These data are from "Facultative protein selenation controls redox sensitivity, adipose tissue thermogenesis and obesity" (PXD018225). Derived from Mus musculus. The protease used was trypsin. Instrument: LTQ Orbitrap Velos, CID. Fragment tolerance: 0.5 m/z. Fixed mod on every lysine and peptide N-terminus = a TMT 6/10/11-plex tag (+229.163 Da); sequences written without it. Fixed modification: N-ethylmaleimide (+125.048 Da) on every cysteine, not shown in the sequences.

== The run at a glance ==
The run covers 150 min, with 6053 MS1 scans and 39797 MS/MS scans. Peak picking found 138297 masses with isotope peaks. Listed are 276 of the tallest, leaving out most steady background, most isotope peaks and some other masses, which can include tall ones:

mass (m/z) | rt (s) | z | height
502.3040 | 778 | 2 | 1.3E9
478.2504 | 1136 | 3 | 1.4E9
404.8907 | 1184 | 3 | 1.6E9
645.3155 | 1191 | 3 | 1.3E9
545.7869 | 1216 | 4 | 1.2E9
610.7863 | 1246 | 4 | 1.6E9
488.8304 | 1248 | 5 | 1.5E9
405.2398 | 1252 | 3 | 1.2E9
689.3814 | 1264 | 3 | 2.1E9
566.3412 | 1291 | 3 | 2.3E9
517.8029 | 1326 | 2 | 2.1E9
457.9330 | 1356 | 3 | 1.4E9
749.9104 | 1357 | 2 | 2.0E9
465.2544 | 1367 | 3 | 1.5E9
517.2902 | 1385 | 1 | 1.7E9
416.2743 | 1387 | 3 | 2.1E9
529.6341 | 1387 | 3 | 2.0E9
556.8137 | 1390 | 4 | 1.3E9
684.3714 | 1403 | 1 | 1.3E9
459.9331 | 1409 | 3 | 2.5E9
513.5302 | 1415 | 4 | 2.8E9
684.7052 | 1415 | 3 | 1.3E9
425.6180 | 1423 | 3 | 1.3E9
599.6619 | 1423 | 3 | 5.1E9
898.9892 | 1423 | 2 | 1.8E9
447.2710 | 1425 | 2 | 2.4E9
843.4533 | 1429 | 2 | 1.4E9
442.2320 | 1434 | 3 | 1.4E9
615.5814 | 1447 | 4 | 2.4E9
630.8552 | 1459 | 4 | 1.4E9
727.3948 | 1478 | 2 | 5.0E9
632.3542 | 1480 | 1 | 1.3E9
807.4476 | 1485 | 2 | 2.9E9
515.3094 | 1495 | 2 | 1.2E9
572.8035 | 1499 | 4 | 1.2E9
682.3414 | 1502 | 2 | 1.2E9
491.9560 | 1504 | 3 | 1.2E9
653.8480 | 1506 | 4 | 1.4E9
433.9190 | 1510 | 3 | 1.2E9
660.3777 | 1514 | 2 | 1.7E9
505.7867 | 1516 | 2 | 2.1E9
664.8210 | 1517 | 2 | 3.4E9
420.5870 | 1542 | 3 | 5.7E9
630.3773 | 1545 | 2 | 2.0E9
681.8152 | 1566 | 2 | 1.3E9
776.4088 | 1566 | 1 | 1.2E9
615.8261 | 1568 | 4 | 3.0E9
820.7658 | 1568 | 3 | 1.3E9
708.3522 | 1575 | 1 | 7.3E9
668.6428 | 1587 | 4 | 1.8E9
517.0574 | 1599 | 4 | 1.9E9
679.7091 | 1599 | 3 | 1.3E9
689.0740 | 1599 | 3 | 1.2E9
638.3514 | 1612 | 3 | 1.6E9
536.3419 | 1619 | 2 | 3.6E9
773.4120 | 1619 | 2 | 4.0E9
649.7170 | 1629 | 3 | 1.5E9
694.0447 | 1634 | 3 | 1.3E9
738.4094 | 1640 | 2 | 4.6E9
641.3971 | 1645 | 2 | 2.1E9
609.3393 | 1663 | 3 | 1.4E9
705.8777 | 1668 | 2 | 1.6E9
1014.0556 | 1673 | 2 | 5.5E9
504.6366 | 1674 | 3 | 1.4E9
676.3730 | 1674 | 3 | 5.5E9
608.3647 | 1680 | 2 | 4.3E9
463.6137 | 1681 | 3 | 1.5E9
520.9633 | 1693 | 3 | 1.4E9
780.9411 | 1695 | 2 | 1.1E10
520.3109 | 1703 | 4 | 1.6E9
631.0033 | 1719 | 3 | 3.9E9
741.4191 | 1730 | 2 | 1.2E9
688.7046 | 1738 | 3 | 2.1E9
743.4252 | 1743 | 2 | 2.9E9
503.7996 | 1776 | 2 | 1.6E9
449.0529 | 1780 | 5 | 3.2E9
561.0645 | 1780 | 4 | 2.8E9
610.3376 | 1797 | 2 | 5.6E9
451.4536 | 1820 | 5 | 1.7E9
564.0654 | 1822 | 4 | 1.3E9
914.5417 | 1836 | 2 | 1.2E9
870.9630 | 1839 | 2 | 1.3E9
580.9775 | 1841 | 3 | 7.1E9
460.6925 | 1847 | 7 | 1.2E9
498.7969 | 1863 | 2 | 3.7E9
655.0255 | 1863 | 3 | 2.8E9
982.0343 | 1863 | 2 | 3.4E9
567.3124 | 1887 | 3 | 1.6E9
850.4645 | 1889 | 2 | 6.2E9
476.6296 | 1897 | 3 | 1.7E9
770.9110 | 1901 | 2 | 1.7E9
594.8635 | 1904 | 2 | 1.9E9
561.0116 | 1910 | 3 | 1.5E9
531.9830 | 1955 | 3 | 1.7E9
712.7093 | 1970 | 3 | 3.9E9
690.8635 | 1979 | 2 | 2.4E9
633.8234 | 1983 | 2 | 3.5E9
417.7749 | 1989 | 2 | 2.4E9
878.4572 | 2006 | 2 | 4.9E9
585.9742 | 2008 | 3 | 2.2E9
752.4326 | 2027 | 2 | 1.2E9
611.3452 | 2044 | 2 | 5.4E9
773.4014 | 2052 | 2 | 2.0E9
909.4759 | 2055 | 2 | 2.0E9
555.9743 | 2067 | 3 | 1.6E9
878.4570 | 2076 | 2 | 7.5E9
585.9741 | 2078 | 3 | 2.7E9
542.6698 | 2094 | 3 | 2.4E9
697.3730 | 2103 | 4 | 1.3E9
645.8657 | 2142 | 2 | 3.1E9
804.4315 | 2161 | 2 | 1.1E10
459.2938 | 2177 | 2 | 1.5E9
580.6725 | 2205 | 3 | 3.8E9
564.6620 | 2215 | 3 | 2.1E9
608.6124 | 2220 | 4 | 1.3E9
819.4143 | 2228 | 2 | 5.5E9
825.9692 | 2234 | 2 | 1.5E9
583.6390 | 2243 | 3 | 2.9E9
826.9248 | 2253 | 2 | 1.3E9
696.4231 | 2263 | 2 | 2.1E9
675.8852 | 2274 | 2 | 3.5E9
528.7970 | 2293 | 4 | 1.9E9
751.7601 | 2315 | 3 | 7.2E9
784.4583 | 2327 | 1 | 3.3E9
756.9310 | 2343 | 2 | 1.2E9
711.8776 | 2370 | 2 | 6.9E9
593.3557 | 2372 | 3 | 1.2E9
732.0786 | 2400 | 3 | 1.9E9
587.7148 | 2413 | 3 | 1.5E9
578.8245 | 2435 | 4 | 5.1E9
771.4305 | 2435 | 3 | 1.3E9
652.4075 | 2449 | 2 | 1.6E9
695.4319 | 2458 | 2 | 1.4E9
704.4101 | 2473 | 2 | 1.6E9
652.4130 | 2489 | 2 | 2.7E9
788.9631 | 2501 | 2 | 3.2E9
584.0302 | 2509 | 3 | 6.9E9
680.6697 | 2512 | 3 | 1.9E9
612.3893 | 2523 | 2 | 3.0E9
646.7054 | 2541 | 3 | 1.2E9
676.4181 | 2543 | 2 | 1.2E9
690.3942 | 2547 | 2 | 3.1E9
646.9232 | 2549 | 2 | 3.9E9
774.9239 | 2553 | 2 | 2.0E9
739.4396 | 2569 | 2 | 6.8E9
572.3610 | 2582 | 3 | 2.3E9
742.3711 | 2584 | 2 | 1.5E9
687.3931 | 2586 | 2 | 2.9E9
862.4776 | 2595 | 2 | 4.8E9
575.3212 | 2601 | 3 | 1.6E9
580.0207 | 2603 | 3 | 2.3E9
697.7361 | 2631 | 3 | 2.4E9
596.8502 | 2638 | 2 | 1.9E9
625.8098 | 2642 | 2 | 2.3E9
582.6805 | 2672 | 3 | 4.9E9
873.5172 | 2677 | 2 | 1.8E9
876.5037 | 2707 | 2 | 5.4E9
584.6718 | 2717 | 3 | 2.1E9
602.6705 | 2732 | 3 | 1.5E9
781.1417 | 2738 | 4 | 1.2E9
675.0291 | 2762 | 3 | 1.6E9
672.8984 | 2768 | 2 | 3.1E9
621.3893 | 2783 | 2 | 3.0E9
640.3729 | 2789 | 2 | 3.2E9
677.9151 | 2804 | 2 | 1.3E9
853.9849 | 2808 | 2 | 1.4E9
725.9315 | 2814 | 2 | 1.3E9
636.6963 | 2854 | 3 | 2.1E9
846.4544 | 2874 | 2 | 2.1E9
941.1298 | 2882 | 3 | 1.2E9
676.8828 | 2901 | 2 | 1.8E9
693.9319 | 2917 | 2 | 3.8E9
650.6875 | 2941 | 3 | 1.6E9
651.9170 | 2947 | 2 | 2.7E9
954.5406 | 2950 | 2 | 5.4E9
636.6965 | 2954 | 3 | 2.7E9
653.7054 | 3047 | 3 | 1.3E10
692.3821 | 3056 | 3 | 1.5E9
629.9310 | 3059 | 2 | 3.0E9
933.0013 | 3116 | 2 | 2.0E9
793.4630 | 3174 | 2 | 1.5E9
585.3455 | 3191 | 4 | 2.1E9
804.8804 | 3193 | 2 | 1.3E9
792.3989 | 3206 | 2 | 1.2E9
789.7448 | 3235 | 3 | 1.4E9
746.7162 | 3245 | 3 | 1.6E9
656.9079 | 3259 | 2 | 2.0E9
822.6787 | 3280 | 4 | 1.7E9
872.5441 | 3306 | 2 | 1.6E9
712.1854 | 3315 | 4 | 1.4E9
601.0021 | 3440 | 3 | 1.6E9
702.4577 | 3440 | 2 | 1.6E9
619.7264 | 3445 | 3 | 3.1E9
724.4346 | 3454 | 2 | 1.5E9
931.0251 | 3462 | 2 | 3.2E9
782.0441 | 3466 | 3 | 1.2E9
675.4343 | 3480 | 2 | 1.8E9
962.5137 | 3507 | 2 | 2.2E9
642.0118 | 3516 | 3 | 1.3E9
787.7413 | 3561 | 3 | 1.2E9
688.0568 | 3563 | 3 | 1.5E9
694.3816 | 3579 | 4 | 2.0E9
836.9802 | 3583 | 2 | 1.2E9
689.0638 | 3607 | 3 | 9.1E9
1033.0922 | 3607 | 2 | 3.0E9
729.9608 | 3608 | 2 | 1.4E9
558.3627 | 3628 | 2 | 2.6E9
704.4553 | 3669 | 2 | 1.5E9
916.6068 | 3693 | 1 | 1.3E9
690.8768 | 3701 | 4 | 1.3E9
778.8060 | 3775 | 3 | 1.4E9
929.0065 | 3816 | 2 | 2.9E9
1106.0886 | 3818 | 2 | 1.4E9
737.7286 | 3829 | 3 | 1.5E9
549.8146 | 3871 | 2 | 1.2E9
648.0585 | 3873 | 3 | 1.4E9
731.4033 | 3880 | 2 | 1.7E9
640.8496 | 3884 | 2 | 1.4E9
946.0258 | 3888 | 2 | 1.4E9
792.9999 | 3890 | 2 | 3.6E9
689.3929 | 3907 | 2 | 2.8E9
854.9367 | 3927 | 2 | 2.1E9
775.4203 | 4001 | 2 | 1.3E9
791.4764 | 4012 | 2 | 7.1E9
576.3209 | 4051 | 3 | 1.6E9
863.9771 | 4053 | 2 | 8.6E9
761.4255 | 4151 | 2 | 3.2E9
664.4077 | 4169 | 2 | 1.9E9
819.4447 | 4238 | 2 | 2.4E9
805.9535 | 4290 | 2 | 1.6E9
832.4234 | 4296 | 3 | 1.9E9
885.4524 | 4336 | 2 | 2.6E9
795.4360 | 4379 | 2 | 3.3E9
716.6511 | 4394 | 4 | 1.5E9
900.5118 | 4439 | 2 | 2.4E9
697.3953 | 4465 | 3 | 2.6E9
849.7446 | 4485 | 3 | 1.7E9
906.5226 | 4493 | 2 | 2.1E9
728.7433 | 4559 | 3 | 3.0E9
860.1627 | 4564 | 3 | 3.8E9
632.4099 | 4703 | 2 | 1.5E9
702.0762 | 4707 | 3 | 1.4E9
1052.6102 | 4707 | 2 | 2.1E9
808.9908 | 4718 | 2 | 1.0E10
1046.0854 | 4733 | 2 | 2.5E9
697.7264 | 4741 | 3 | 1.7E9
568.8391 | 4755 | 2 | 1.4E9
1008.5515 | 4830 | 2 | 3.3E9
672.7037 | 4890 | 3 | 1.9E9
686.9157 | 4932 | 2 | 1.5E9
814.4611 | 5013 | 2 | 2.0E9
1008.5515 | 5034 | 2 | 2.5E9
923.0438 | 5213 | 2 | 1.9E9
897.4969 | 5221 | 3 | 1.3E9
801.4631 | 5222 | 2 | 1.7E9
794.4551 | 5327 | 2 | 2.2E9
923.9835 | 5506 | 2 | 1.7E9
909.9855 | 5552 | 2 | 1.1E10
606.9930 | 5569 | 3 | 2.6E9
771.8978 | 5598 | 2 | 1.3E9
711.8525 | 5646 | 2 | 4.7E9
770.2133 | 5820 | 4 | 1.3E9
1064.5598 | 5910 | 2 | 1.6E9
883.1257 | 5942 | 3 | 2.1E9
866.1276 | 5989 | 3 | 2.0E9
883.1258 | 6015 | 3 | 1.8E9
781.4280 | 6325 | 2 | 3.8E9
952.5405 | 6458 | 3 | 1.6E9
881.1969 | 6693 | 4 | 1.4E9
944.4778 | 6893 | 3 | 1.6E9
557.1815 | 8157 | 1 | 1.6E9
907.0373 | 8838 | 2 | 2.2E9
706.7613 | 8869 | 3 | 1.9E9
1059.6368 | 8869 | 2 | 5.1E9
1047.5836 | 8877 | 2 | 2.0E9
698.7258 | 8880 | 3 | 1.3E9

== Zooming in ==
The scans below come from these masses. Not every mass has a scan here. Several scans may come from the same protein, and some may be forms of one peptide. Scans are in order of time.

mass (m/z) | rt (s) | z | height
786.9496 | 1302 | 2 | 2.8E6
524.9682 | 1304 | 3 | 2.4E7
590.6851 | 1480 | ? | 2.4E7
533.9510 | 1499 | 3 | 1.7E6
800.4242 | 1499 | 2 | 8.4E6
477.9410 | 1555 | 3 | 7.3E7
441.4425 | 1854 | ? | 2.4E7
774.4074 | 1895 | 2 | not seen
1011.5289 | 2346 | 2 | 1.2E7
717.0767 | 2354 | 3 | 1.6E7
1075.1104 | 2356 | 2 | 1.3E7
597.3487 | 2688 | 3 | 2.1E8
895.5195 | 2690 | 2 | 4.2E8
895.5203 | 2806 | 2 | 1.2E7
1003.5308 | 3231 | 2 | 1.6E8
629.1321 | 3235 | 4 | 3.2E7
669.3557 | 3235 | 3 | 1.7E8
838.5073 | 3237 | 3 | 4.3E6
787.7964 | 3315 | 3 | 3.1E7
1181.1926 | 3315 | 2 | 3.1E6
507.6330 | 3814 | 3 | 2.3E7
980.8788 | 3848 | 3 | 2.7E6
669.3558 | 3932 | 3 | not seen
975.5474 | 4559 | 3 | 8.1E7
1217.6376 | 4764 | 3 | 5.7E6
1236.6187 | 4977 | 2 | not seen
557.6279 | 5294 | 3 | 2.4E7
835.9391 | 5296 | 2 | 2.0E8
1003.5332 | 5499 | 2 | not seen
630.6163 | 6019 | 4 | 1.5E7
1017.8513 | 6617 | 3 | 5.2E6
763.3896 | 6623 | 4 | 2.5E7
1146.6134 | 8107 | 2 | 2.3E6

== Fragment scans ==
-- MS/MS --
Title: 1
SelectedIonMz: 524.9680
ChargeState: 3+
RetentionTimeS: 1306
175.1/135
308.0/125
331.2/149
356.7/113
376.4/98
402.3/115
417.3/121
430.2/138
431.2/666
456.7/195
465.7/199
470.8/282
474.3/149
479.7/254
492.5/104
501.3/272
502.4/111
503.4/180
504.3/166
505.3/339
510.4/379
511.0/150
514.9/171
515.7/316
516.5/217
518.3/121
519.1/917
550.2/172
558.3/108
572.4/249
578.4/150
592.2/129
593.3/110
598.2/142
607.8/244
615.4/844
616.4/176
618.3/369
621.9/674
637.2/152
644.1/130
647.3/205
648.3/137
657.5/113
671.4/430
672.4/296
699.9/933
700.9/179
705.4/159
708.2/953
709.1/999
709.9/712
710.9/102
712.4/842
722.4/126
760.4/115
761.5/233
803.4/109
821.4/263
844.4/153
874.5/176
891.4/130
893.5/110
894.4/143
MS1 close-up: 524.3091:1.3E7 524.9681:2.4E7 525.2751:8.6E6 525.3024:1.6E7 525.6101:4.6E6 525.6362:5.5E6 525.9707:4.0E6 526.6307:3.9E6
Best hit: GMSISRPNAVVGR
ID confidence: near certain, 99%
Runners-up: none found
Fragment matches:
| m/z | ion |
|---|---|
| 175.1 | y1 |
| 331.2 | y3 |
| 356.7 | y7++ |
| 430.2 | y4 |
| 431.2 | b6++ |
| 479.7 | b7++ |
| 501.3 | y5 |
| 502.4 | y5 M+1 |
| 505.3 | b3 |
| 519.1 | prec-H2O+++ |
| 572.4 | b9++ |
| 578.4 | y11++ |
| 615.4 | y6 |
| 616.4 | y6 M+1 |
| 618.3 | b4 |
| 621.9 | b10++ |
| 644.1 | y12++ |
| 671.4 | b11++ |
| 699.9 | b12++ |
| 705.4 | b5 |
| 712.4 | y7 |

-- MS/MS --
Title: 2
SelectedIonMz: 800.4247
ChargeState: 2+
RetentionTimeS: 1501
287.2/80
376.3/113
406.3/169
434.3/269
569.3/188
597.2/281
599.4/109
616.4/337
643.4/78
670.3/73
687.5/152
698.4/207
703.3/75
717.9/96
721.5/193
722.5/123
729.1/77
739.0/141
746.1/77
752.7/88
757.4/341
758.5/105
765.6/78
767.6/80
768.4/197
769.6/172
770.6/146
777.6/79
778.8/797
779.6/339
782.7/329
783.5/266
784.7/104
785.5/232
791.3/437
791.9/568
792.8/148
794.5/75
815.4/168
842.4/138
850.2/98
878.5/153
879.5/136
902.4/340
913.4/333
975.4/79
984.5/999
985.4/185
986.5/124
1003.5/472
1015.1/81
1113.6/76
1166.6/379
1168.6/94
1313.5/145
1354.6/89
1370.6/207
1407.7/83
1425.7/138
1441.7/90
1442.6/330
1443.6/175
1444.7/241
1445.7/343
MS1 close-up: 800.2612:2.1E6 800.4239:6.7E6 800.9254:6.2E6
Best hit: GFYTSGAAPSVSAR
ID confidence: near certain, 99%
Runners-up: none found
Fragment matches:
| m/z | ion |
|---|---|
| 287.2 | b1 |
| 406.3 | a2 |
| 434.3 | b2 |
| 569.3 | a3 |
| 597.2 | b3 |
| 616.4 | y6 |
| 687.5 | y7 |
| 698.4 | b4 |
| 757.4 | a5 |
| 767.6 | b5-H2O |
| 785.5 | b5 |
| 791.3 | prec-H2O++ |
| 815.4 | y9 |
| 842.4 | b6 |
| 902.4 | y10 |
| 913.4 | b7 |
| 984.5 | b8 |
| 985.4 | b8 M+1 |
| 1003.5 | y11 |
| 1166.6 | y12 |
| 1168.6 | b10 |
| 1313.5 | y13 |
| 1354.6 | b12 |
| 1407.7 | b13-H2O |
| 1425.7 | b13 |

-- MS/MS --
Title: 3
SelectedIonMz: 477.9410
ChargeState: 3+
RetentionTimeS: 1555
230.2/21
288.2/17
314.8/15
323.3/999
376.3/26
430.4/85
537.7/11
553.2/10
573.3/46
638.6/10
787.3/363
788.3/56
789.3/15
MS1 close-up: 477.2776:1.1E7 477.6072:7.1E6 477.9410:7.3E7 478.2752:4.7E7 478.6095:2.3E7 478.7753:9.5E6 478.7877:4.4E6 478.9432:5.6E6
Best hit: CDVDIRK
ID confidence: likely, 75%
Runners-up: none found
Fragment matches:
| m/z | ion |
|---|---|
| 323.3 | y3++ |
| 376.3 | y1 |
| 430.4 | y5++ |
| 573.3 | b2 |
| 787.3 | b4 |
| 788.3 | b4 M+1 |

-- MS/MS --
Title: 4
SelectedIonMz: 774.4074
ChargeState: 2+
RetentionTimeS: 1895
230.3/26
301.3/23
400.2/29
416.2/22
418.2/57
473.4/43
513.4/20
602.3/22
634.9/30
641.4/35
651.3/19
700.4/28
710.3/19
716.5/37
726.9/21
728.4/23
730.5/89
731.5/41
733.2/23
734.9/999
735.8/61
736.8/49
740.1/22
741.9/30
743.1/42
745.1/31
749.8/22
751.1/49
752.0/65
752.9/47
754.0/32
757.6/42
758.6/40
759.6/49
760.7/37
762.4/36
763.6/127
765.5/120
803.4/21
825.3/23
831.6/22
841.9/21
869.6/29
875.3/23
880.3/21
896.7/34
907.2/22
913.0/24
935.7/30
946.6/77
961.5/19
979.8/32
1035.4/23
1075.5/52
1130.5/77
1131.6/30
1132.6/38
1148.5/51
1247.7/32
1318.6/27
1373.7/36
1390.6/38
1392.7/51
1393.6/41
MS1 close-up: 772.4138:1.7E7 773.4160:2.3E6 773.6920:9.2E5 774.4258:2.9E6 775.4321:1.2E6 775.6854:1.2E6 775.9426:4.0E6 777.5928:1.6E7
Best hit: AVLQSWTDNER
ID confidence: very likely, 90%
Runners-up: none found
Fragment matches:
| m/z | ion |
|---|---|
| 301.3 | b1 |
| 418.2 | y3 |
| 513.4 | b3 |
| 641.4 | b4 |
| 700.4 | a5 |
| 710.3 | b5-H2O |
| 728.4 | b5 |
| 765.5 | prec-H2O++ |
| 803.4 | y6-NH3 |
| 1035.4 | y8 |
| 1148.5 | y9 |
| 1247.7 | y10 |
| 1373.7 | b10 |

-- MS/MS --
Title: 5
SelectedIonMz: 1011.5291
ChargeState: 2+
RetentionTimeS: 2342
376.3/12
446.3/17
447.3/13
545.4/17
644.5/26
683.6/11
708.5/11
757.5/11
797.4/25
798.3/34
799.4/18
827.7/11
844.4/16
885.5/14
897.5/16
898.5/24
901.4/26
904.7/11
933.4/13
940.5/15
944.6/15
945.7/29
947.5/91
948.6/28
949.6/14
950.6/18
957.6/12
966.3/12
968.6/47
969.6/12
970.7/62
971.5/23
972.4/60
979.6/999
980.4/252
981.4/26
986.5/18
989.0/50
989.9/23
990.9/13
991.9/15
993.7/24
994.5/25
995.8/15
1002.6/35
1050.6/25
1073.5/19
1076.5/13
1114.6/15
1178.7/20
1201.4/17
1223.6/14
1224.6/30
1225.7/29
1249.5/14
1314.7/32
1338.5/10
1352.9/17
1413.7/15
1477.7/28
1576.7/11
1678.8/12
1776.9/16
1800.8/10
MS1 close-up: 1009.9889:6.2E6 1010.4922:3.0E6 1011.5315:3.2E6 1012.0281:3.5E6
Best hit: DTVCAGATGAINM(ox)AK
ID confidence: very likely, 90%
Runners-up: none found
Fragment matches:
| m/z | ion |
|---|---|
| 376.3 | y1 |
| 901.4 | b6 |
| 972.4 | b7 |
| 1002.6 | prec-H2O++ |
| 1050.6 | y8 |
| 1073.5 | b8 |
| 1178.7 | y10 |
| 1314.7 | b11 |
| 1477.7 | y12 |

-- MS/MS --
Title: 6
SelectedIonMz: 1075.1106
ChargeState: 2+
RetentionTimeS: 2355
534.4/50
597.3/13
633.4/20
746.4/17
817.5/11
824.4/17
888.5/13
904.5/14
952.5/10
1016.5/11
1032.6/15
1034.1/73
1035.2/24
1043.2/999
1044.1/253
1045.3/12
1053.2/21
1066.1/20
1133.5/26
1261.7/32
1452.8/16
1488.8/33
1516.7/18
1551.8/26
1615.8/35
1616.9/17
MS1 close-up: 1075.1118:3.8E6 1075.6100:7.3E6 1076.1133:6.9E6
Best hit: GM(ox)VQGGLGATQSALVGTK
ID confidence: very likely, 90%
Runners-up: none found
Fragment matches:
| m/z | ion |
|---|---|
| 534.4 | y3 |
| 633.4 | y4 |
| 746.4 | y5 |
| 817.5 | y6 |
| 888.5 | b7 |
| 904.5 | y7 |
| 1016.5 | b9 |
| 1032.6 | y8 |
| 1133.5 | y9 |
| 1261.7 | y11 |
| 1615.8 | b15 |

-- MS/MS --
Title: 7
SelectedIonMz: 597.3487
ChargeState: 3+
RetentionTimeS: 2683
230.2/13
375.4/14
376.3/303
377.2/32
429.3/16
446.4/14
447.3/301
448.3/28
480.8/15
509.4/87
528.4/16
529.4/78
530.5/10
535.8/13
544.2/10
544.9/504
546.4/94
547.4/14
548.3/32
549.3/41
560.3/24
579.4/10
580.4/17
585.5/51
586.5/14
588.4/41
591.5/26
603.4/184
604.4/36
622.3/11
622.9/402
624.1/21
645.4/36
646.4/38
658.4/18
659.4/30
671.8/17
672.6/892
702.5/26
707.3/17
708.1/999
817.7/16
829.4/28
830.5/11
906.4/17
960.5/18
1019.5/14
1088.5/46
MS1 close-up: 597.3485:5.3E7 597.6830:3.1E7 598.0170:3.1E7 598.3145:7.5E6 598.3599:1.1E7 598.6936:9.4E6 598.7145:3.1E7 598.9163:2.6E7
Best hit: EAVSGGVMGAVGVAK
ID confidence: near certain, 99%
Runners-up: none found
Fragment matches:
| m/z | ion |
|---|---|
| 376.3 | y1 |
| 377.2 | y1 M+1 |
| 447.3 | y2 |
| 448.3 | y2 M+1 |
| 509.4 | b9++ |
| 544.9 | b10++ |
| 546.4 | y3 |
| 547.4 | y3 M+1 |
| 591.5 | prec-H2O+++ |
| 603.4 | y4 |
| 604.4 | y4 M+1 |
| 622.9 | b12++ |
| 645.4 | a5 |
| 672.6 | b13++ |
| 702.5 | y5 |
| 708.1 | b14++ |
| 829.4 | b7 |
| 960.5 | b8 |
| 1088.5 | b10 |

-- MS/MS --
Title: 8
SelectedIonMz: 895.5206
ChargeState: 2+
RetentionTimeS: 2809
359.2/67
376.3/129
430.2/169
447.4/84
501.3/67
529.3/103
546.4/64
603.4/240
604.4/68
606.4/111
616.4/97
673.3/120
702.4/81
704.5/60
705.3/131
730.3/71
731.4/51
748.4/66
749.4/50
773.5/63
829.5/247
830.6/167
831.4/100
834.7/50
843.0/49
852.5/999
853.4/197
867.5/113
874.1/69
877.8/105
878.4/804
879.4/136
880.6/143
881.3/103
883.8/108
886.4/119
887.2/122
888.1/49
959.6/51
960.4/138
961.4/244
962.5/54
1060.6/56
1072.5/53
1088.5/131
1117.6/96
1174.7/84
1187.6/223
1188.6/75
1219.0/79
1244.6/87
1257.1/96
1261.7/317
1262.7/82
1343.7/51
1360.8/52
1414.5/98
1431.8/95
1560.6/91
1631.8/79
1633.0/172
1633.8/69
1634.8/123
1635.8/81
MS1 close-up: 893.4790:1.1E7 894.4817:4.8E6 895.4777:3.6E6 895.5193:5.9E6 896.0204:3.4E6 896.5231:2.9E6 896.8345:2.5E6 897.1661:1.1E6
The same neutral mass as scan 7, at another charge, but 2 min later. Recurring here: scan 7's b7, b8, b10, y1, y2, y3, y4 and y5.
Best hit: EAVSGGVMGAVGVAK
ID confidence: near certain, 99%
Runners-up: none found
Fragment matches:
| m/z | ion |
|---|---|
| 376.3 | y1 |
| 430.2 | b2 |
| 447.4 | y2 |
| 501.3 | a3 |
| 529.3 | b3 |
| 546.4 | y3 |
| 603.4 | y4 |
| 604.4 | y4 M+1 |
| 616.4 | b4 |
| 673.3 | b5 |
| 702.4 | y5 |
| 730.3 | b6 |
| 773.5 | y6 |
| 829.5 | b7 |
| 830.6 | y7 |
| 831.4 | y7 M+1 |
| 886.4 | prec-H2O++ |
| 960.4 | b8 |
| 961.4 | y8 |
| 962.5 | y8 M+1 |
| 1060.6 | y9 |
| 1088.5 | b10 |
| 1117.6 | y10 |
| 1174.7 | y11 |
| 1187.6 | b11 |
| 1188.6 | b11 M+1 |
| 1244.6 | b12 |
| 1261.7 | y12 |
| 1262.7 | y12 M+1 |
| 1360.8 | y13 |
| 1431.8 | y14 |

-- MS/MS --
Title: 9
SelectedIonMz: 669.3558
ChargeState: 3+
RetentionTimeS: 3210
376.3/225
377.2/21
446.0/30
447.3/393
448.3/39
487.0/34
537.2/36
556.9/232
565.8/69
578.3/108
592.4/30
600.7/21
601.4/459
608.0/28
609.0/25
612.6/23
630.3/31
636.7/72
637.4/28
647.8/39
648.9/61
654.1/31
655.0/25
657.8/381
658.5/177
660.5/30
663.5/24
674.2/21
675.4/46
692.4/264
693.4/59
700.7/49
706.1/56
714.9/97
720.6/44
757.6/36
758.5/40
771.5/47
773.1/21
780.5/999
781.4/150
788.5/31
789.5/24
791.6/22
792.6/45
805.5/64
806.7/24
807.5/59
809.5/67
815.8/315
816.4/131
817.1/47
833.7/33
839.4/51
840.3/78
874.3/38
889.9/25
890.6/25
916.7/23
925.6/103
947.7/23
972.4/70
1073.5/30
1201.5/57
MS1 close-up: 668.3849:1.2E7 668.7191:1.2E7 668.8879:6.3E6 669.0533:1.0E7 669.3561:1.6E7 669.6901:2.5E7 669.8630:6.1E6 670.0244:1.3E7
Compared with scan 5, the neutral mass is about 16.00 Da lighter. Shared peaks include scan 5's b7, b8 and y1.
Best hit: DTVCAGATGAINMAK
ID confidence: near certain, 99%
Runners-up: none found
Fragment matches:
| m/z | ion |
|---|---|
| 376.3 | y1 |
| 377.2 | y1 M+1 |
| 447.3 | y2 |
| 448.3 | y2 M+1 |
| 537.2 | b8++ |
| 556.9 | b9-H2O++ |
| 565.8 | b9++ |
| 578.3 | y3 |
| 601.4 | b10++ |
| 657.8 | b11++ |
| 675.4 | y4-NH3 |
| 692.4 | y4 |
| 693.4 | y4 M+1 |
| 714.9 | b12++ |
| 780.5 | b13++ |
| 788.5 | y5-NH3 |
| 805.5 | y5 |
| 806.7 | y5 M+1 |
| 815.8 | b14++ |
| 972.4 | b7 |
| 1073.5 | b8 |
| 1201.5 | b10 |

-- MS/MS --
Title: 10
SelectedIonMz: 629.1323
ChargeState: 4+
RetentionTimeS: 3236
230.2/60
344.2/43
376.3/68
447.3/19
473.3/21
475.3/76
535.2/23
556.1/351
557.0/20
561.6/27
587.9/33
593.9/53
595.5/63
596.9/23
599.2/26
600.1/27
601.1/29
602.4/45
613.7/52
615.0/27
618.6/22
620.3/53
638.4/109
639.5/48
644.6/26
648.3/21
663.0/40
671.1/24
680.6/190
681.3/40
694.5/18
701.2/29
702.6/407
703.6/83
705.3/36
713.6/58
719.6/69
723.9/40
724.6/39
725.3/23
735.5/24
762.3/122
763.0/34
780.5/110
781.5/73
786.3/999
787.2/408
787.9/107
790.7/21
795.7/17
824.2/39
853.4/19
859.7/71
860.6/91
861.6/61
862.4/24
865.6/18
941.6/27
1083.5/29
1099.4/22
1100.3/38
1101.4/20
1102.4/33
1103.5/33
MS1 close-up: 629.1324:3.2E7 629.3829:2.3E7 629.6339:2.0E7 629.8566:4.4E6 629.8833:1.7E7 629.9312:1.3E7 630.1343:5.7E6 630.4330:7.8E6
Best hit: NMPFLKVDKDYVK
ID confidence: near certain, 99%
Runners-up: none found
Fragment matches:
| m/z | ion |
|---|---|
| 344.2 | b1 |
| 376.3 | y1 |
| 556.1 | y5++ |
| 595.5 | b6++ |
| 638.4 | y3 |
| 639.5 | y3 M+1 |
| 663.0 | y7++ |
| 680.6 | y11+++ or b11+++ |
| 702.6 | b8++ |
| 735.5 | y4-H2O |

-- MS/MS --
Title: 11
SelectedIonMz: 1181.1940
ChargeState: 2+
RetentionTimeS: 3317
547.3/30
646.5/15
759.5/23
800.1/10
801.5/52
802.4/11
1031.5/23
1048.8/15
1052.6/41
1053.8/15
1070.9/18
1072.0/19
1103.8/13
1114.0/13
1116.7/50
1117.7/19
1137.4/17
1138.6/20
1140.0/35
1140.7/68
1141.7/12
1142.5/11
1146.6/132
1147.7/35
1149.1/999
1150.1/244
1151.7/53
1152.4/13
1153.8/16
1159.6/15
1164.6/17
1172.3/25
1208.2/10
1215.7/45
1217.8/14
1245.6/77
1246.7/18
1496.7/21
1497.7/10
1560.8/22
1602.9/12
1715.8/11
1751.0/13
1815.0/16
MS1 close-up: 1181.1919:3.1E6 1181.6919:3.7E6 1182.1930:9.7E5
Best hit: VKDTEDVPM(ox)ILVGNK
ID confidence: near certain, 99%
Runners-up: none found
Fragment matches:
| m/z | ion |
|---|---|
| 547.3 | y3 |
| 759.5 | y5 |
| 801.5 | b3 |
| 802.4 | b3 M+1 |
| 1031.5 | b5 |
| 1116.7 | y8 |
| 1117.7 | y8 M+1 |
| 1146.6 | b6 |
| 1147.7 | b6 M+1 |
| 1172.3 | prec-H2O++ |
| 1215.7 | y9 |
| 1245.6 | b7 |
| 1246.7 | b7 M+1 |
| 1560.8 | y12 |

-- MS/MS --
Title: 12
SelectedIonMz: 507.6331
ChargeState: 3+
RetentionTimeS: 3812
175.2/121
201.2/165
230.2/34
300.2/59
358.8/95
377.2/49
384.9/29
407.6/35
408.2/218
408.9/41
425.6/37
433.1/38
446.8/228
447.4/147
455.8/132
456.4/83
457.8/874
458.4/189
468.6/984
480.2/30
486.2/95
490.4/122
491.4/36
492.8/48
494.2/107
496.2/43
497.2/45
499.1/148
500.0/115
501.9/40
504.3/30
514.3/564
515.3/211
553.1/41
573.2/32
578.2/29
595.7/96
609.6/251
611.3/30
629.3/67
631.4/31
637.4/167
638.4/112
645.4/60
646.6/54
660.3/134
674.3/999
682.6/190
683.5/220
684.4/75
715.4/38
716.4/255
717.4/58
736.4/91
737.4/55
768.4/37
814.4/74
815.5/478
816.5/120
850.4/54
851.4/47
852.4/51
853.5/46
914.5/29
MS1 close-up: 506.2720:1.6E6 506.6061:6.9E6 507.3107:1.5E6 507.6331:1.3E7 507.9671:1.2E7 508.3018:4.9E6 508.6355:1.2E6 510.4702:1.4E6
Best hit: FLFVRDPLER
ID confidence: near certain, 99%
Runners-up: none found
Fragment matches:
| m/z | ion |
|---|---|
| 175.2 | y1 |
| 377.2 | b1 |
| 446.8 | b5++ |
| 490.4 | b2 |
| 491.4 | b2 M+1 |
| 504.3 | b6++ |
| 514.3 | y4 |
| 515.3 | y4 M+1 |
| 553.1 | b7++ |
| 609.6 | b8++ |
| 629.3 | y5 |
| 637.4 | b3 |
| 674.3 | b9++ |
| 736.4 | b4 |
| 737.4 | b4 M+1 |

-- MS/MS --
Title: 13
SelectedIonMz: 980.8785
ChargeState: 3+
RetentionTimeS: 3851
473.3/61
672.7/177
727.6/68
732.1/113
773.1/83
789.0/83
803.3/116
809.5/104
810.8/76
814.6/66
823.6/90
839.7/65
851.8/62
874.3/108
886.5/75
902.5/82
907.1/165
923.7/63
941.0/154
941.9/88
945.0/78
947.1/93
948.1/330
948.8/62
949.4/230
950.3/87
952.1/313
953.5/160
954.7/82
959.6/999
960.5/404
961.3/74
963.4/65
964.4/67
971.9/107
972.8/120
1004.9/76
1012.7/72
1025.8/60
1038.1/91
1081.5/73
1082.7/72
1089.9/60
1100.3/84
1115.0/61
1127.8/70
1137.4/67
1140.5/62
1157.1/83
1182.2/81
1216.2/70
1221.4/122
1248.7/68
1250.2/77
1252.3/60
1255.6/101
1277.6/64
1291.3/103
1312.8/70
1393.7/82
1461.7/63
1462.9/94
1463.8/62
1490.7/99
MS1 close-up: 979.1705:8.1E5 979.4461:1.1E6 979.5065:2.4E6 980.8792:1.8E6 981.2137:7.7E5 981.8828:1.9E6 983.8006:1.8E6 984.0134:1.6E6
Best hit: NVLTNTKDTVTTGVMGAANM(ox)AK
ID confidence: likely, 70%
Runners-up: NVLTNTKDTVTTGVM(ox)GAANMAK (long shot, 15%)
Fragment matches under the best match:
| m/z | ion |
|---|---|
| 773.1 | b10++ |
| 814.6 | b11-H2O++ |
| 823.6 | b11++ |
| 874.3 | b12++ |
| 902.5 | b13++ |
| 952.1 | b14++ |
| 1081.5 | b17++ |

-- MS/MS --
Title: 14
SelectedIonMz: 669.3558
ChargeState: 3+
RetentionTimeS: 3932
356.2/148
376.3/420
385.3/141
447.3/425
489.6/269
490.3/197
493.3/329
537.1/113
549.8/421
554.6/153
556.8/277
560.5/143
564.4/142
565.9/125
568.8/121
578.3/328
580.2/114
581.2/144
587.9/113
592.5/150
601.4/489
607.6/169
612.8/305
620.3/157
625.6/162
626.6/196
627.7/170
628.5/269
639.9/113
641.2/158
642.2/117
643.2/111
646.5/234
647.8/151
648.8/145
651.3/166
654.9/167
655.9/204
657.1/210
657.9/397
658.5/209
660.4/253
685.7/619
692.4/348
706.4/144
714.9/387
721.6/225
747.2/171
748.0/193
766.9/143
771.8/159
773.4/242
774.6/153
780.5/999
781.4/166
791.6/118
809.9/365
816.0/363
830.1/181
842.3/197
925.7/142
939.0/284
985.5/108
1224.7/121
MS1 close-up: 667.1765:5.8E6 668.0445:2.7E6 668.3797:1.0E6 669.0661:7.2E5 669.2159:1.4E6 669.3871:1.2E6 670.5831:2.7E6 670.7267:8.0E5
The same precursor as scan 9, but 12 min later. The peaks in common include scan 9's b11++, b12++, b13++, b14++, y1, y2, y3 and y4.
Best hit: DTVCAGATGAINMAK
ID confidence: very likely, 90%
Runners-up: none found
Fragment matches:
| m/z | ion |
|---|---|
| 376.3 | y1 |
| 447.3 | y2 |
| 556.8 | b9-H2O++ |
| 565.9 | b9++ |
| 578.3 | y3 |
| 592.5 | b10-H2O++ |
| 601.4 | b10++ |
| 657.9 | b11++ |
| 692.4 | y4 |
| 714.9 | b12++ |
| 773.4 | b4 |
| 780.5 | b13++ |
| 816.0 | b14++ |

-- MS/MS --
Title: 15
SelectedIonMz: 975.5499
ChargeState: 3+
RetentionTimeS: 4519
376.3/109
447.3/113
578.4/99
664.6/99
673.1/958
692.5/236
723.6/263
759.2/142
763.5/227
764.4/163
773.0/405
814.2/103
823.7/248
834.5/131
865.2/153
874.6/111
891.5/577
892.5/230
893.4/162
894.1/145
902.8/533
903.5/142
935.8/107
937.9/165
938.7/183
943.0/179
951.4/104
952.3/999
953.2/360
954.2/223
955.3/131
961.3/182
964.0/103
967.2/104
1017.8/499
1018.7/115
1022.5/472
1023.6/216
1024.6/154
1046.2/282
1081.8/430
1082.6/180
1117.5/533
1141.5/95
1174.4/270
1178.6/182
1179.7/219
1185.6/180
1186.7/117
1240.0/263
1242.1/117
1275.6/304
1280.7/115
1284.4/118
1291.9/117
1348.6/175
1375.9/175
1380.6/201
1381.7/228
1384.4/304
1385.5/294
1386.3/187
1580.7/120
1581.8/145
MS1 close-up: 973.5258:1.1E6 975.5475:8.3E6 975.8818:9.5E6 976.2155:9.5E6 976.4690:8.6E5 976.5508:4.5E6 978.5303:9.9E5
Best hit: NVLTNTKDTVTTGVMGAANMAK
ID confidence: near certain, 99%
Runners-up: none found
Fragment matches:
| m/z | ion |
|---|---|
| 376.3 | y1 |
| 447.3 | y2 |
| 578.4 | y3 |
| 673.1 | b8++ |
| 692.5 | y4 |
| 723.6 | b9++ |
| 763.5 | y5 |
| 773.0 | b10++ |
| 823.7 | b11++ |
| 834.5 | y6 |
| 865.2 | b12-H2O++ |
| 891.5 | y7 |
| 892.5 | y7 M+1 |
| 902.8 | b13++ |
| 943.0 | b14-H2O++ |
| 952.3 | b14++ |
| 1017.8 | b15++ |
| 1022.5 | y8 |
| 1023.6 | y8 M+1 |
| 1046.2 | b16++ |
| 1081.8 | b17++ |
| 1117.5 | b18++ |
| 1174.4 | b19++ |
| 1178.6 | y10 |
| 1185.6 | y19++ |
| 1240.0 | b20++ |
| 1242.1 | y20++ |
| 1275.6 | b21++ |
| 1380.6 | y12 |
| 1580.7 | y14 |
| 1581.8 | y14 M+1 |

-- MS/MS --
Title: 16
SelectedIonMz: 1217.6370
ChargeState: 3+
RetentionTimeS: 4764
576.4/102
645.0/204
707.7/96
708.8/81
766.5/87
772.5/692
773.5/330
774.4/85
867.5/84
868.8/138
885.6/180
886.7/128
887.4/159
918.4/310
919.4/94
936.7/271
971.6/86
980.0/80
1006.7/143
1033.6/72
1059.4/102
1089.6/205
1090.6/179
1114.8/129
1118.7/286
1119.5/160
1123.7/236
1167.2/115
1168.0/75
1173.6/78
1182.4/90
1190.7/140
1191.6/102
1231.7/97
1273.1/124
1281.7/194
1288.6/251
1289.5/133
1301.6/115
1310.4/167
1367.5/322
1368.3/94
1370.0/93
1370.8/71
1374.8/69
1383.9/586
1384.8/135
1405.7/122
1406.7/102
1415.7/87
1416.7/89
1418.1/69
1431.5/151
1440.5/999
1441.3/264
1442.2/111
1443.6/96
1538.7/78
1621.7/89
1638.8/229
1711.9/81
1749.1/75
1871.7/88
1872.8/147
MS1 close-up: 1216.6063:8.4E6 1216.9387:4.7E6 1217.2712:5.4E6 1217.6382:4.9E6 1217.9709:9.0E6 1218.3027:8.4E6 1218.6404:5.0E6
Best hit: TTEELDRVDQNELVSASESQTGFLPVAEK
ID confidence: near certain, 99%
Runners-up: none found
Fragment matches:
| m/z | ion |
|---|---|
| 576.4 | y3 |
| 645.0 | b9++ |
| 772.5 | y5 |
| 773.5 | y5 M+1 |
| 867.5 | y6-H2O |
| 885.6 | y6 |
| 886.7 | y6 M+1 |
| 887.4 | b13++ |
| 918.4 | b6 |
| 919.4 | b6 M+1 |
| 936.7 | b14++ |
| 980.0 | b15++ |
| 1006.7 | b16-H2O++ |
| 1059.4 | b17++ |
| 1089.6 | y8 |
| 1090.6 | y8 M+1 |
| 1123.7 | b18++ |
| 1167.2 | b19++ |
| 1182.4 | y20++ |
| 1190.7 | y9 |
| 1191.6 | y9 M+1 |
| 1281.7 | b21++ |
| 1288.6 | b9 |
| 1289.5 | b9 M+1 |
| 1310.4 | b22++ |
| 1367.5 | y23++ |
| 1374.8 | b23-H2O++ |
| 1383.9 | b23++ |
| 1405.7 | y11 |
| 1406.7 | y11 M+1 |
| 1415.7 | y24-H2O++ |
| 1416.7 | b10 |
| 1440.5 | b24++ |
| 1538.7 | b26++ |
| 1621.7 | y13 |

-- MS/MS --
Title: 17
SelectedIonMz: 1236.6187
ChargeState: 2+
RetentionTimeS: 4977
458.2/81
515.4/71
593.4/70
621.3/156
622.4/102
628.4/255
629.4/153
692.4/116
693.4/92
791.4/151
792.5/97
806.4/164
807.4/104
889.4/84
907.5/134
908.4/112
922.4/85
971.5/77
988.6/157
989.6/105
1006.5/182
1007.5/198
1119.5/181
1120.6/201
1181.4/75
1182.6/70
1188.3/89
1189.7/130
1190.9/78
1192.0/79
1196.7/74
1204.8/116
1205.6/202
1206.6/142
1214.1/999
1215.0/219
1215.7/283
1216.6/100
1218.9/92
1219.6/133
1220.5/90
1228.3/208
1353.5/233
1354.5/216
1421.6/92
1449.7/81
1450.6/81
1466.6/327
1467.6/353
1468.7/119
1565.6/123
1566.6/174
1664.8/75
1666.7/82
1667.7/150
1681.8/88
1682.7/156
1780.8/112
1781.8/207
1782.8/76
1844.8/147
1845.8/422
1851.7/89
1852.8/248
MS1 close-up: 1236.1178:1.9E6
Best hit: DLYANTVLS(fo)GGTTMYPGIADR
ID confidence: toss-up, 40%
Runners-up: DLYANTVLSGGTT(fo)MYPGIADR (long shot, 25%); DLYANTVLSGGT(fo)TMYPGIADR (long shot, 10%); DLYANTVLSGGT(fo)TMYPGLADR (long shot, 10%)
Fragment matches under the best match:
| m/z | ion |
|---|---|
| 458.2 | b2 |
| 593.4 | a3 |
| 621.3 | b3 |
| 628.4 | y6 |
| 692.4 | b4 |
| 791.4 | y7 |
| 792.5 | y7 M+1 |
| 806.4 | b5 |
| 807.4 | b5 M+1 |
| 889.4 | b6-H2O |
| 907.5 | b6 |
| 922.4 | y8 |
| 988.6 | b7-H2O |
| 1006.5 | b7 |
| 1119.5 | b8 |
| 1181.4 | y11 |
| 1353.5 | y13 |
| 1354.5 | y13 M+1 |
| 1449.7 | b12 |
| 1450.6 | b12 M+1 |
| 1466.6 | y14 |
| 1467.6 | y14 M+1 |
| 1565.6 | y15 |
| 1664.8 | b14-NH3 |
| 1666.7 | y16 |
| 1681.8 | b14 |
| 1780.8 | y17 |
| 1844.8 | b15 |

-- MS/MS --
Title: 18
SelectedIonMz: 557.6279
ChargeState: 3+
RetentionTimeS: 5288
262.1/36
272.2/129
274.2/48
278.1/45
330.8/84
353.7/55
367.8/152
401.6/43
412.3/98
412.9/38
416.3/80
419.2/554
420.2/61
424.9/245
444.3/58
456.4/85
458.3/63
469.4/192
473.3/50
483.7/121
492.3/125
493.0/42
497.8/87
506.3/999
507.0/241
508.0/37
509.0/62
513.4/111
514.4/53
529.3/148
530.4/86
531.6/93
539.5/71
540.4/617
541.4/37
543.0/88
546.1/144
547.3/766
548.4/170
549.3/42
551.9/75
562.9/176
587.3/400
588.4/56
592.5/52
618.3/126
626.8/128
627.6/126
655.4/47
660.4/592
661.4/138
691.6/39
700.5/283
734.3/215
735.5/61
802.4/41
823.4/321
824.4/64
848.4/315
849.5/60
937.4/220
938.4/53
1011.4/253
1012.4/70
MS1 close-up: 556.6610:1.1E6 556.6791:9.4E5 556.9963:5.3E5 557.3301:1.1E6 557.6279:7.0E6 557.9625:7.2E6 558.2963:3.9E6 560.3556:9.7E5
Best hit: GWNFNYLQFPR
ID confidence: near certain, 99%
Runners-up: none found
Fragment matches:
| m/z | ion |
|---|---|
| 272.2 | y2 |
| 274.2 | y4++ |
| 330.8 | y5++ |
| 367.8 | b4++ |
| 412.3 | y6++ |
| 419.2 | y3 |
| 420.2 | y3 M+1 |
| 424.9 | b5++ |
| 469.4 | y7++ |
| 473.3 | b2 |
| 506.3 | b6++ |
| 529.3 | y4-H2O |
| 543.0 | y8++ |
| 547.3 | y4 |
| 548.4 | y4 M+1 |
| 562.9 | b7++ |
| 587.3 | b3 |
| 588.4 | b3 M+1 |
| 626.8 | b8++ |
| 660.4 | y5 |
| 661.4 | y5 M+1 |
| 700.5 | b9++ |
| 734.3 | b4 |
| 735.5 | b4 M+1 |
| 823.4 | y6 |
| 824.4 | y6 M+1 |
| 848.4 | b5 |
| 849.5 | b5 M+1 |
| 937.4 | y7 |
| 938.4 | y7 M+1 |
| 1011.4 | b6 |
| 1012.4 | b6 M+1 |

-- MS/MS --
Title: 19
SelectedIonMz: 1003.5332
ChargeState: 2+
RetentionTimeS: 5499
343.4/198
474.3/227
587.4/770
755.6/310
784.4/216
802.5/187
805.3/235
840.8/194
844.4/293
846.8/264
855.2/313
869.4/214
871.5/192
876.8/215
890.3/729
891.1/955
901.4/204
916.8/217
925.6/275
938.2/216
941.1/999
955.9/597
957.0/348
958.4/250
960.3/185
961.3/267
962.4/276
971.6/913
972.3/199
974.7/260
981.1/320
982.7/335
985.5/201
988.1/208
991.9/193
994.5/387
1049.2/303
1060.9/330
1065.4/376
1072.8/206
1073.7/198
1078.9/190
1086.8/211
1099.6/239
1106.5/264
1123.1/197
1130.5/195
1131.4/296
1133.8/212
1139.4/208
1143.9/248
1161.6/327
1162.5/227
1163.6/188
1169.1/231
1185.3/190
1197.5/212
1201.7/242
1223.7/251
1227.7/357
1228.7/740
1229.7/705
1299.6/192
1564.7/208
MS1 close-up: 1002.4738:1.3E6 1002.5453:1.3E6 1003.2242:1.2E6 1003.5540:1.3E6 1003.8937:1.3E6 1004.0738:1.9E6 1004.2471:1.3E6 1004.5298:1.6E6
Same neutral mass as scan 9, at another charge, but 38 min later. The peaks in common include that scan's b7, b10 and y5.
Best hit: DTVCAGATGAINMAK
ID confidence: very likely, 90%
Runners-up: none found
Fragment matches:
| m/z | ion |
|---|---|
| 805.3 | y5 |
| 844.4 | b5 |
| 901.4 | b6 |
| 972.3 | b7 |
| 994.5 | prec-H2O++ |
| 1130.5 | b9 |
| 1201.7 | b10 |

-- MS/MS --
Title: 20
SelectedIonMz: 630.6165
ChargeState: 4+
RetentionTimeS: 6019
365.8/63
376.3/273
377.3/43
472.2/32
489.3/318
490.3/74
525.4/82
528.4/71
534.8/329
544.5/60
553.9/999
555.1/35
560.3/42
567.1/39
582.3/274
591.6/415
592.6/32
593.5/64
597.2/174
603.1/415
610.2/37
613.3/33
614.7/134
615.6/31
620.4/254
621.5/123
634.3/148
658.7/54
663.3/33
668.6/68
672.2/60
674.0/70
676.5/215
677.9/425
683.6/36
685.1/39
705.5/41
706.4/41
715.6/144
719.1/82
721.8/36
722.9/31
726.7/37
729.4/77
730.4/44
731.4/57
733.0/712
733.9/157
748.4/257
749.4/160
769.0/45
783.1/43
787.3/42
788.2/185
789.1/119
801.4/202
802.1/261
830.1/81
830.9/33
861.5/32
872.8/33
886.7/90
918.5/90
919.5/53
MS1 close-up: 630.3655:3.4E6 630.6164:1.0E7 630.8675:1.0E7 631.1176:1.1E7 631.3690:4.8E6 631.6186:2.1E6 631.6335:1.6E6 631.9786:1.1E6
Best hit: LEMKEDFLHGLQMLK
ID confidence: near certain, 99%
Runners-up: none found
Fragment matches:
| m/z | ion |
|---|---|
| 376.3 | y1 |
| 377.3 | y1 M+1 |
| 472.2 | b2 |
| 489.3 | y2 |
| 490.3 | y2 M+1 |
| 528.4 | y7++ |
| 534.8 | b9+++ |
| 553.9 | b10+++ |
| 591.6 | b11+++ |
| 603.1 | b6++ |
| 620.4 | y3 |
| 621.5 | y3 M+1 |
| 676.5 | b7++ |
| 677.9 | b13+++ |
| 715.6 | b14+++ or y10++ |
| 731.4 | y4-NH3 |
| 733.0 | b8++ |
| 748.4 | y4 |
| 749.4 | y4 M+1 |
| 801.4 | b9++ |
| 830.1 | b10++ |
| 861.5 | y5 |
| 886.7 | b11++ |
| 918.5 | y6 |
| 919.5 | y6 M+1 |

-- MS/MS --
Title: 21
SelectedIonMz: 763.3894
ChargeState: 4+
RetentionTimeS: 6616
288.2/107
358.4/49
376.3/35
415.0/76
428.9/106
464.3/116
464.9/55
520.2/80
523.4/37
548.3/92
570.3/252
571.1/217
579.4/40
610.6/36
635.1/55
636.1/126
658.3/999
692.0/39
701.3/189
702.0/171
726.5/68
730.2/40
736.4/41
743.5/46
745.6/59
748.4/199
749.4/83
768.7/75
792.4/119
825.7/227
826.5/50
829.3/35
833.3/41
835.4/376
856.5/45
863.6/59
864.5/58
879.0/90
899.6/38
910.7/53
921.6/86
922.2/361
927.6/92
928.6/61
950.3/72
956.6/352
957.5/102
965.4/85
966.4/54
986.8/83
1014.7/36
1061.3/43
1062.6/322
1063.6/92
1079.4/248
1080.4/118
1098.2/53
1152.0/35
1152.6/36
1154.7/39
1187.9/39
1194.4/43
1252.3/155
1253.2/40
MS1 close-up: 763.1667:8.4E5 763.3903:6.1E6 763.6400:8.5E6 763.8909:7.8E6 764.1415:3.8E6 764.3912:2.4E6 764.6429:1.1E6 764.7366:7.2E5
Best hit: RPLFLAPDFDRWLDESDAEMELR
ID confidence: near certain, 99%
Runners-up: none found
Fragment matches:
| m/z | ion |
|---|---|
| 288.2 | y2 |
| 428.9 | b5++ |
| 464.3 | b6++ |
| 520.2 | b11+++ |
| 548.3 | y4 |
| 570.3 | b8++ |
| 579.4 | b3-NH3 |
| 658.3 | b14+++ |
| 701.3 | b10++ or b15+++ |
| 726.5 | b4-NH3 |
| 743.5 | b4 |
| 748.4 | y6 |
| 749.4 | y6 M+1 |
| 792.4 | b18+++ |
| 825.7 | y13++ |
| 835.4 | b19+++ |
| 856.5 | b5 |
| 879.0 | b20+++ |
| 899.6 | a6 |
| 922.2 | b21+++ |
| 927.6 | b6 |
| 928.6 | b6 M+1 |
| 950.3 | y8 |
| 956.6 | y15++ |
| 986.8 | b14++ |
| 1062.6 | y17++ |
| 1079.4 | y9 |
| 1080.4 | y9 M+1 |
| 1098.2 | y18++ |
| 1154.7 | y19++ |
| 1194.4 | y10 |
| 1252.3 | b19++ |

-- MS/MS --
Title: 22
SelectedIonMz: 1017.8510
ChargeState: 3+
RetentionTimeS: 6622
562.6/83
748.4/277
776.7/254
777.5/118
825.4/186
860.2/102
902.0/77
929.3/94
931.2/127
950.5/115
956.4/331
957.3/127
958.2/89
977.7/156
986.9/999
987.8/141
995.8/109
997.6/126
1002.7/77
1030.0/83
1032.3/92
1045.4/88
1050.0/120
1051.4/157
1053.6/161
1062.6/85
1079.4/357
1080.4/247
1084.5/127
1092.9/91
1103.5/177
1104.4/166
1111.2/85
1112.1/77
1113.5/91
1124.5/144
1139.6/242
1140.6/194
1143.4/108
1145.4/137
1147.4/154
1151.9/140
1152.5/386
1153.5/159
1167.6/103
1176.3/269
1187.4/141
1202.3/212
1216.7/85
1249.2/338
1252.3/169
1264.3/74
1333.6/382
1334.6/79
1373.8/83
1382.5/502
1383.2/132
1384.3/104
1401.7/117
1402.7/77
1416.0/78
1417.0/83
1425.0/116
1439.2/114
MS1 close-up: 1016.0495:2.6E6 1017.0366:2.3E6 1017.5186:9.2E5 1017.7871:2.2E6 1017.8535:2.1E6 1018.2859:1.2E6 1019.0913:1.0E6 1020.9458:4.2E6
Best hit: RPLFLAPDFDRWLDESDAEMELR at M+1
ID confidence: near certain, 99%
Runners-up: none found
Fragment matches:
| m/z | ion |
|---|---|
| 748.4 | y6 |
| 825.4 | y13++ |
| 929.3 | b13++ |
| 950.5 | y8 |
| 956.4 | y15++ |
| 977.7 | b14-H2O++ |
| 986.9 | b14++ |
| 1051.4 | b15++ |
| 1062.6 | y17++ |
| 1079.4 | y9 |
| 1080.4 | y9 M+1 |
| 1139.6 | b8 |
| 1140.6 | b8 M+1 |
| 1152.5 | b17++ |
| 1252.3 | b19++ |
| 1333.6 | y22++ |
| 1382.5 | b21++ |
| 1401.7 | b10 |
| 1402.7 | b10 M+1 |
| 1439.2 | b22++ |

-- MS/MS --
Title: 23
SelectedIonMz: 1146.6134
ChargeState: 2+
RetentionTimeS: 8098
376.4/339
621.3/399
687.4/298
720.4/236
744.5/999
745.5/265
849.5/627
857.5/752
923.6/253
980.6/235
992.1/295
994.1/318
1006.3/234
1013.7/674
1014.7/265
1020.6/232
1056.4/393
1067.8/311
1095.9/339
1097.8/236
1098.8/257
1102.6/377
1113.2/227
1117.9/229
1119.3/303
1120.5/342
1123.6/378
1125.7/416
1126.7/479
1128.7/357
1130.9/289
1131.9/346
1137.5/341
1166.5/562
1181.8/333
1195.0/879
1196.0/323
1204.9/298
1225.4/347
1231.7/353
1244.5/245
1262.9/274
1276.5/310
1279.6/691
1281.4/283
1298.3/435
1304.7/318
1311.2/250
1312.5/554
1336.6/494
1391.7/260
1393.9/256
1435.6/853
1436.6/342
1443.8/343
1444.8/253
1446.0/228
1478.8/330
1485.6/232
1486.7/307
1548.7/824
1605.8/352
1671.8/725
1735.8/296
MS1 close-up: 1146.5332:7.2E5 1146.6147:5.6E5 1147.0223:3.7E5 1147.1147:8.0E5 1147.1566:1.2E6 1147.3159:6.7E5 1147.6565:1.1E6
Best hit: DFEPYLEILESYSTK
ID confidence: very likely, 90%
Runners-up: none found
Fragment matches:
| m/z | ion |
|---|---|
| 376.4 | y1 |
| 621.3 | b3 |
| 1056.4 | y7 |
| 1123.6 | b7 |
| 1137.5 | prec-H2O++ |
| 1478.8 | b10 |
| 1671.8 | y12 |

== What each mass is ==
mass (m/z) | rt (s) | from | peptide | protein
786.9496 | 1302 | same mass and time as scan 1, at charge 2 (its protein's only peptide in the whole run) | GMSISRPNAVVGR | B4galt1 (rests on one peptide)
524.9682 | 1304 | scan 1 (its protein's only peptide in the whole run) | GMSISRPNAVVGR | B4galt1 (rests on one peptide)
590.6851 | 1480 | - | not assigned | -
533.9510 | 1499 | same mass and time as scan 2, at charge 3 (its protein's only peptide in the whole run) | GFYTSGAAPSVSAR | Rfc1 (rests on one peptide)
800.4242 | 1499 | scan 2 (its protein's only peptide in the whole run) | GFYTSGAAPSVSAR | Rfc1 (rests on one peptide)
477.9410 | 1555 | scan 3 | CDVDIRK (uncertain) | Actg1 (or a close relative), if the peptide is right
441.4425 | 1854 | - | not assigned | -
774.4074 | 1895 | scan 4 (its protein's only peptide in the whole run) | AVLQSWTDNER | Azi2 (rests on one peptide)
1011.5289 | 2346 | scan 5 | DTVCAGATGAINM(ox)AK | Plin4
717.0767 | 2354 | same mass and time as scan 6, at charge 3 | GM(ox)VQGGLGATQSALVGTK | Plin4
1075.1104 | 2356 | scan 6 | GM(ox)VQGGLGATQSALVGTK | Plin4
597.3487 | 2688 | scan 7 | EAVSGGVMGAVGVAK | Plin4
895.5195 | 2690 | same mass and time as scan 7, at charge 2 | EAVSGGVMGAVGVAK | Plin4
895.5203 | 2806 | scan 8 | EAVSGGVMGAVGVAK | Plin4
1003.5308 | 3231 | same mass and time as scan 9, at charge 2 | DTVCAGATGAINMAK | Plin4
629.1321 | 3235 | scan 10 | NMPFLKVDKDYVK | Sgpl1
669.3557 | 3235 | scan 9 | DTVCAGATGAINMAK | Plin4
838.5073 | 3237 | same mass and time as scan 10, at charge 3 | NMPFLKVDKDYVK | Sgpl1
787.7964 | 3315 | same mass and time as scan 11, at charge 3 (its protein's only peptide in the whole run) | VKDTEDVPM(ox)ILVGNK | Rap1a (rests on one peptide)
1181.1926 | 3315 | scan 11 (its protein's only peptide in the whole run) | VKDTEDVPM(ox)ILVGNK | Rap1a (rests on one peptide)
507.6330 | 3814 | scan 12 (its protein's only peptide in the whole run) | FLFVRDPLER | Chst14 (rests on one peptide)
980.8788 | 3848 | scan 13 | NVLTNTKDTVTTGVMGAANM(ox)AK (site uncertain) | Plin4
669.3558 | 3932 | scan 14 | DTVCAGATGAINMAK | Plin4
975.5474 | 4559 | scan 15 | NVLTNTKDTVTTGVMGAANMAK | Plin4
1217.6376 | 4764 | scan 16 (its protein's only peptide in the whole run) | TTEELDRVDQNELVSASESQTGFLPVAEK | Slc7a1 (rests on one peptide)
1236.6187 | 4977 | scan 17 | DLYANTVLS(fo)GGTTMYPGIADR (site uncertain) | Actg1 (or a close relative)
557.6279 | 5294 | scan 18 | GWNFNYLQFPR | Sgpl1
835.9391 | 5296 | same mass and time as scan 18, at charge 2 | GWNFNYLQFPR | Sgpl1
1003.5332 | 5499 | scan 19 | DTVCAGATGAINMAK | Plin4
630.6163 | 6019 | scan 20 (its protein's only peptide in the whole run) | LEMKEDFLHGLQMLK | Pomk (rests on one peptide)
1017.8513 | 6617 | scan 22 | RPLFLAPDFDRWLDESDAEMELR at M+1 | Hacd3
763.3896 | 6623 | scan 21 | RPLFLAPDFDRWLDESDAEMELR | Hacd3
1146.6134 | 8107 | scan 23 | DFEPYLEILESYSTK | Sgpl1

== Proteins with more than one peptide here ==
- Scans 5, 6, 7, 8, 9, 13, 14, 15 and 19: 4 peptides of Perilipin-4 (Plin4, O88492). These scans cover residues 114-146, 158-179 and 693-707 of its 1403 residues.
- Scans 10, 18 and 23: 3 peptides of Sphingosine-1-phosphate lyase 1 (Sgpl1, Q8R0X7). These scans cover residues 11-25, 102-114 and 471-481 of its 568 residues.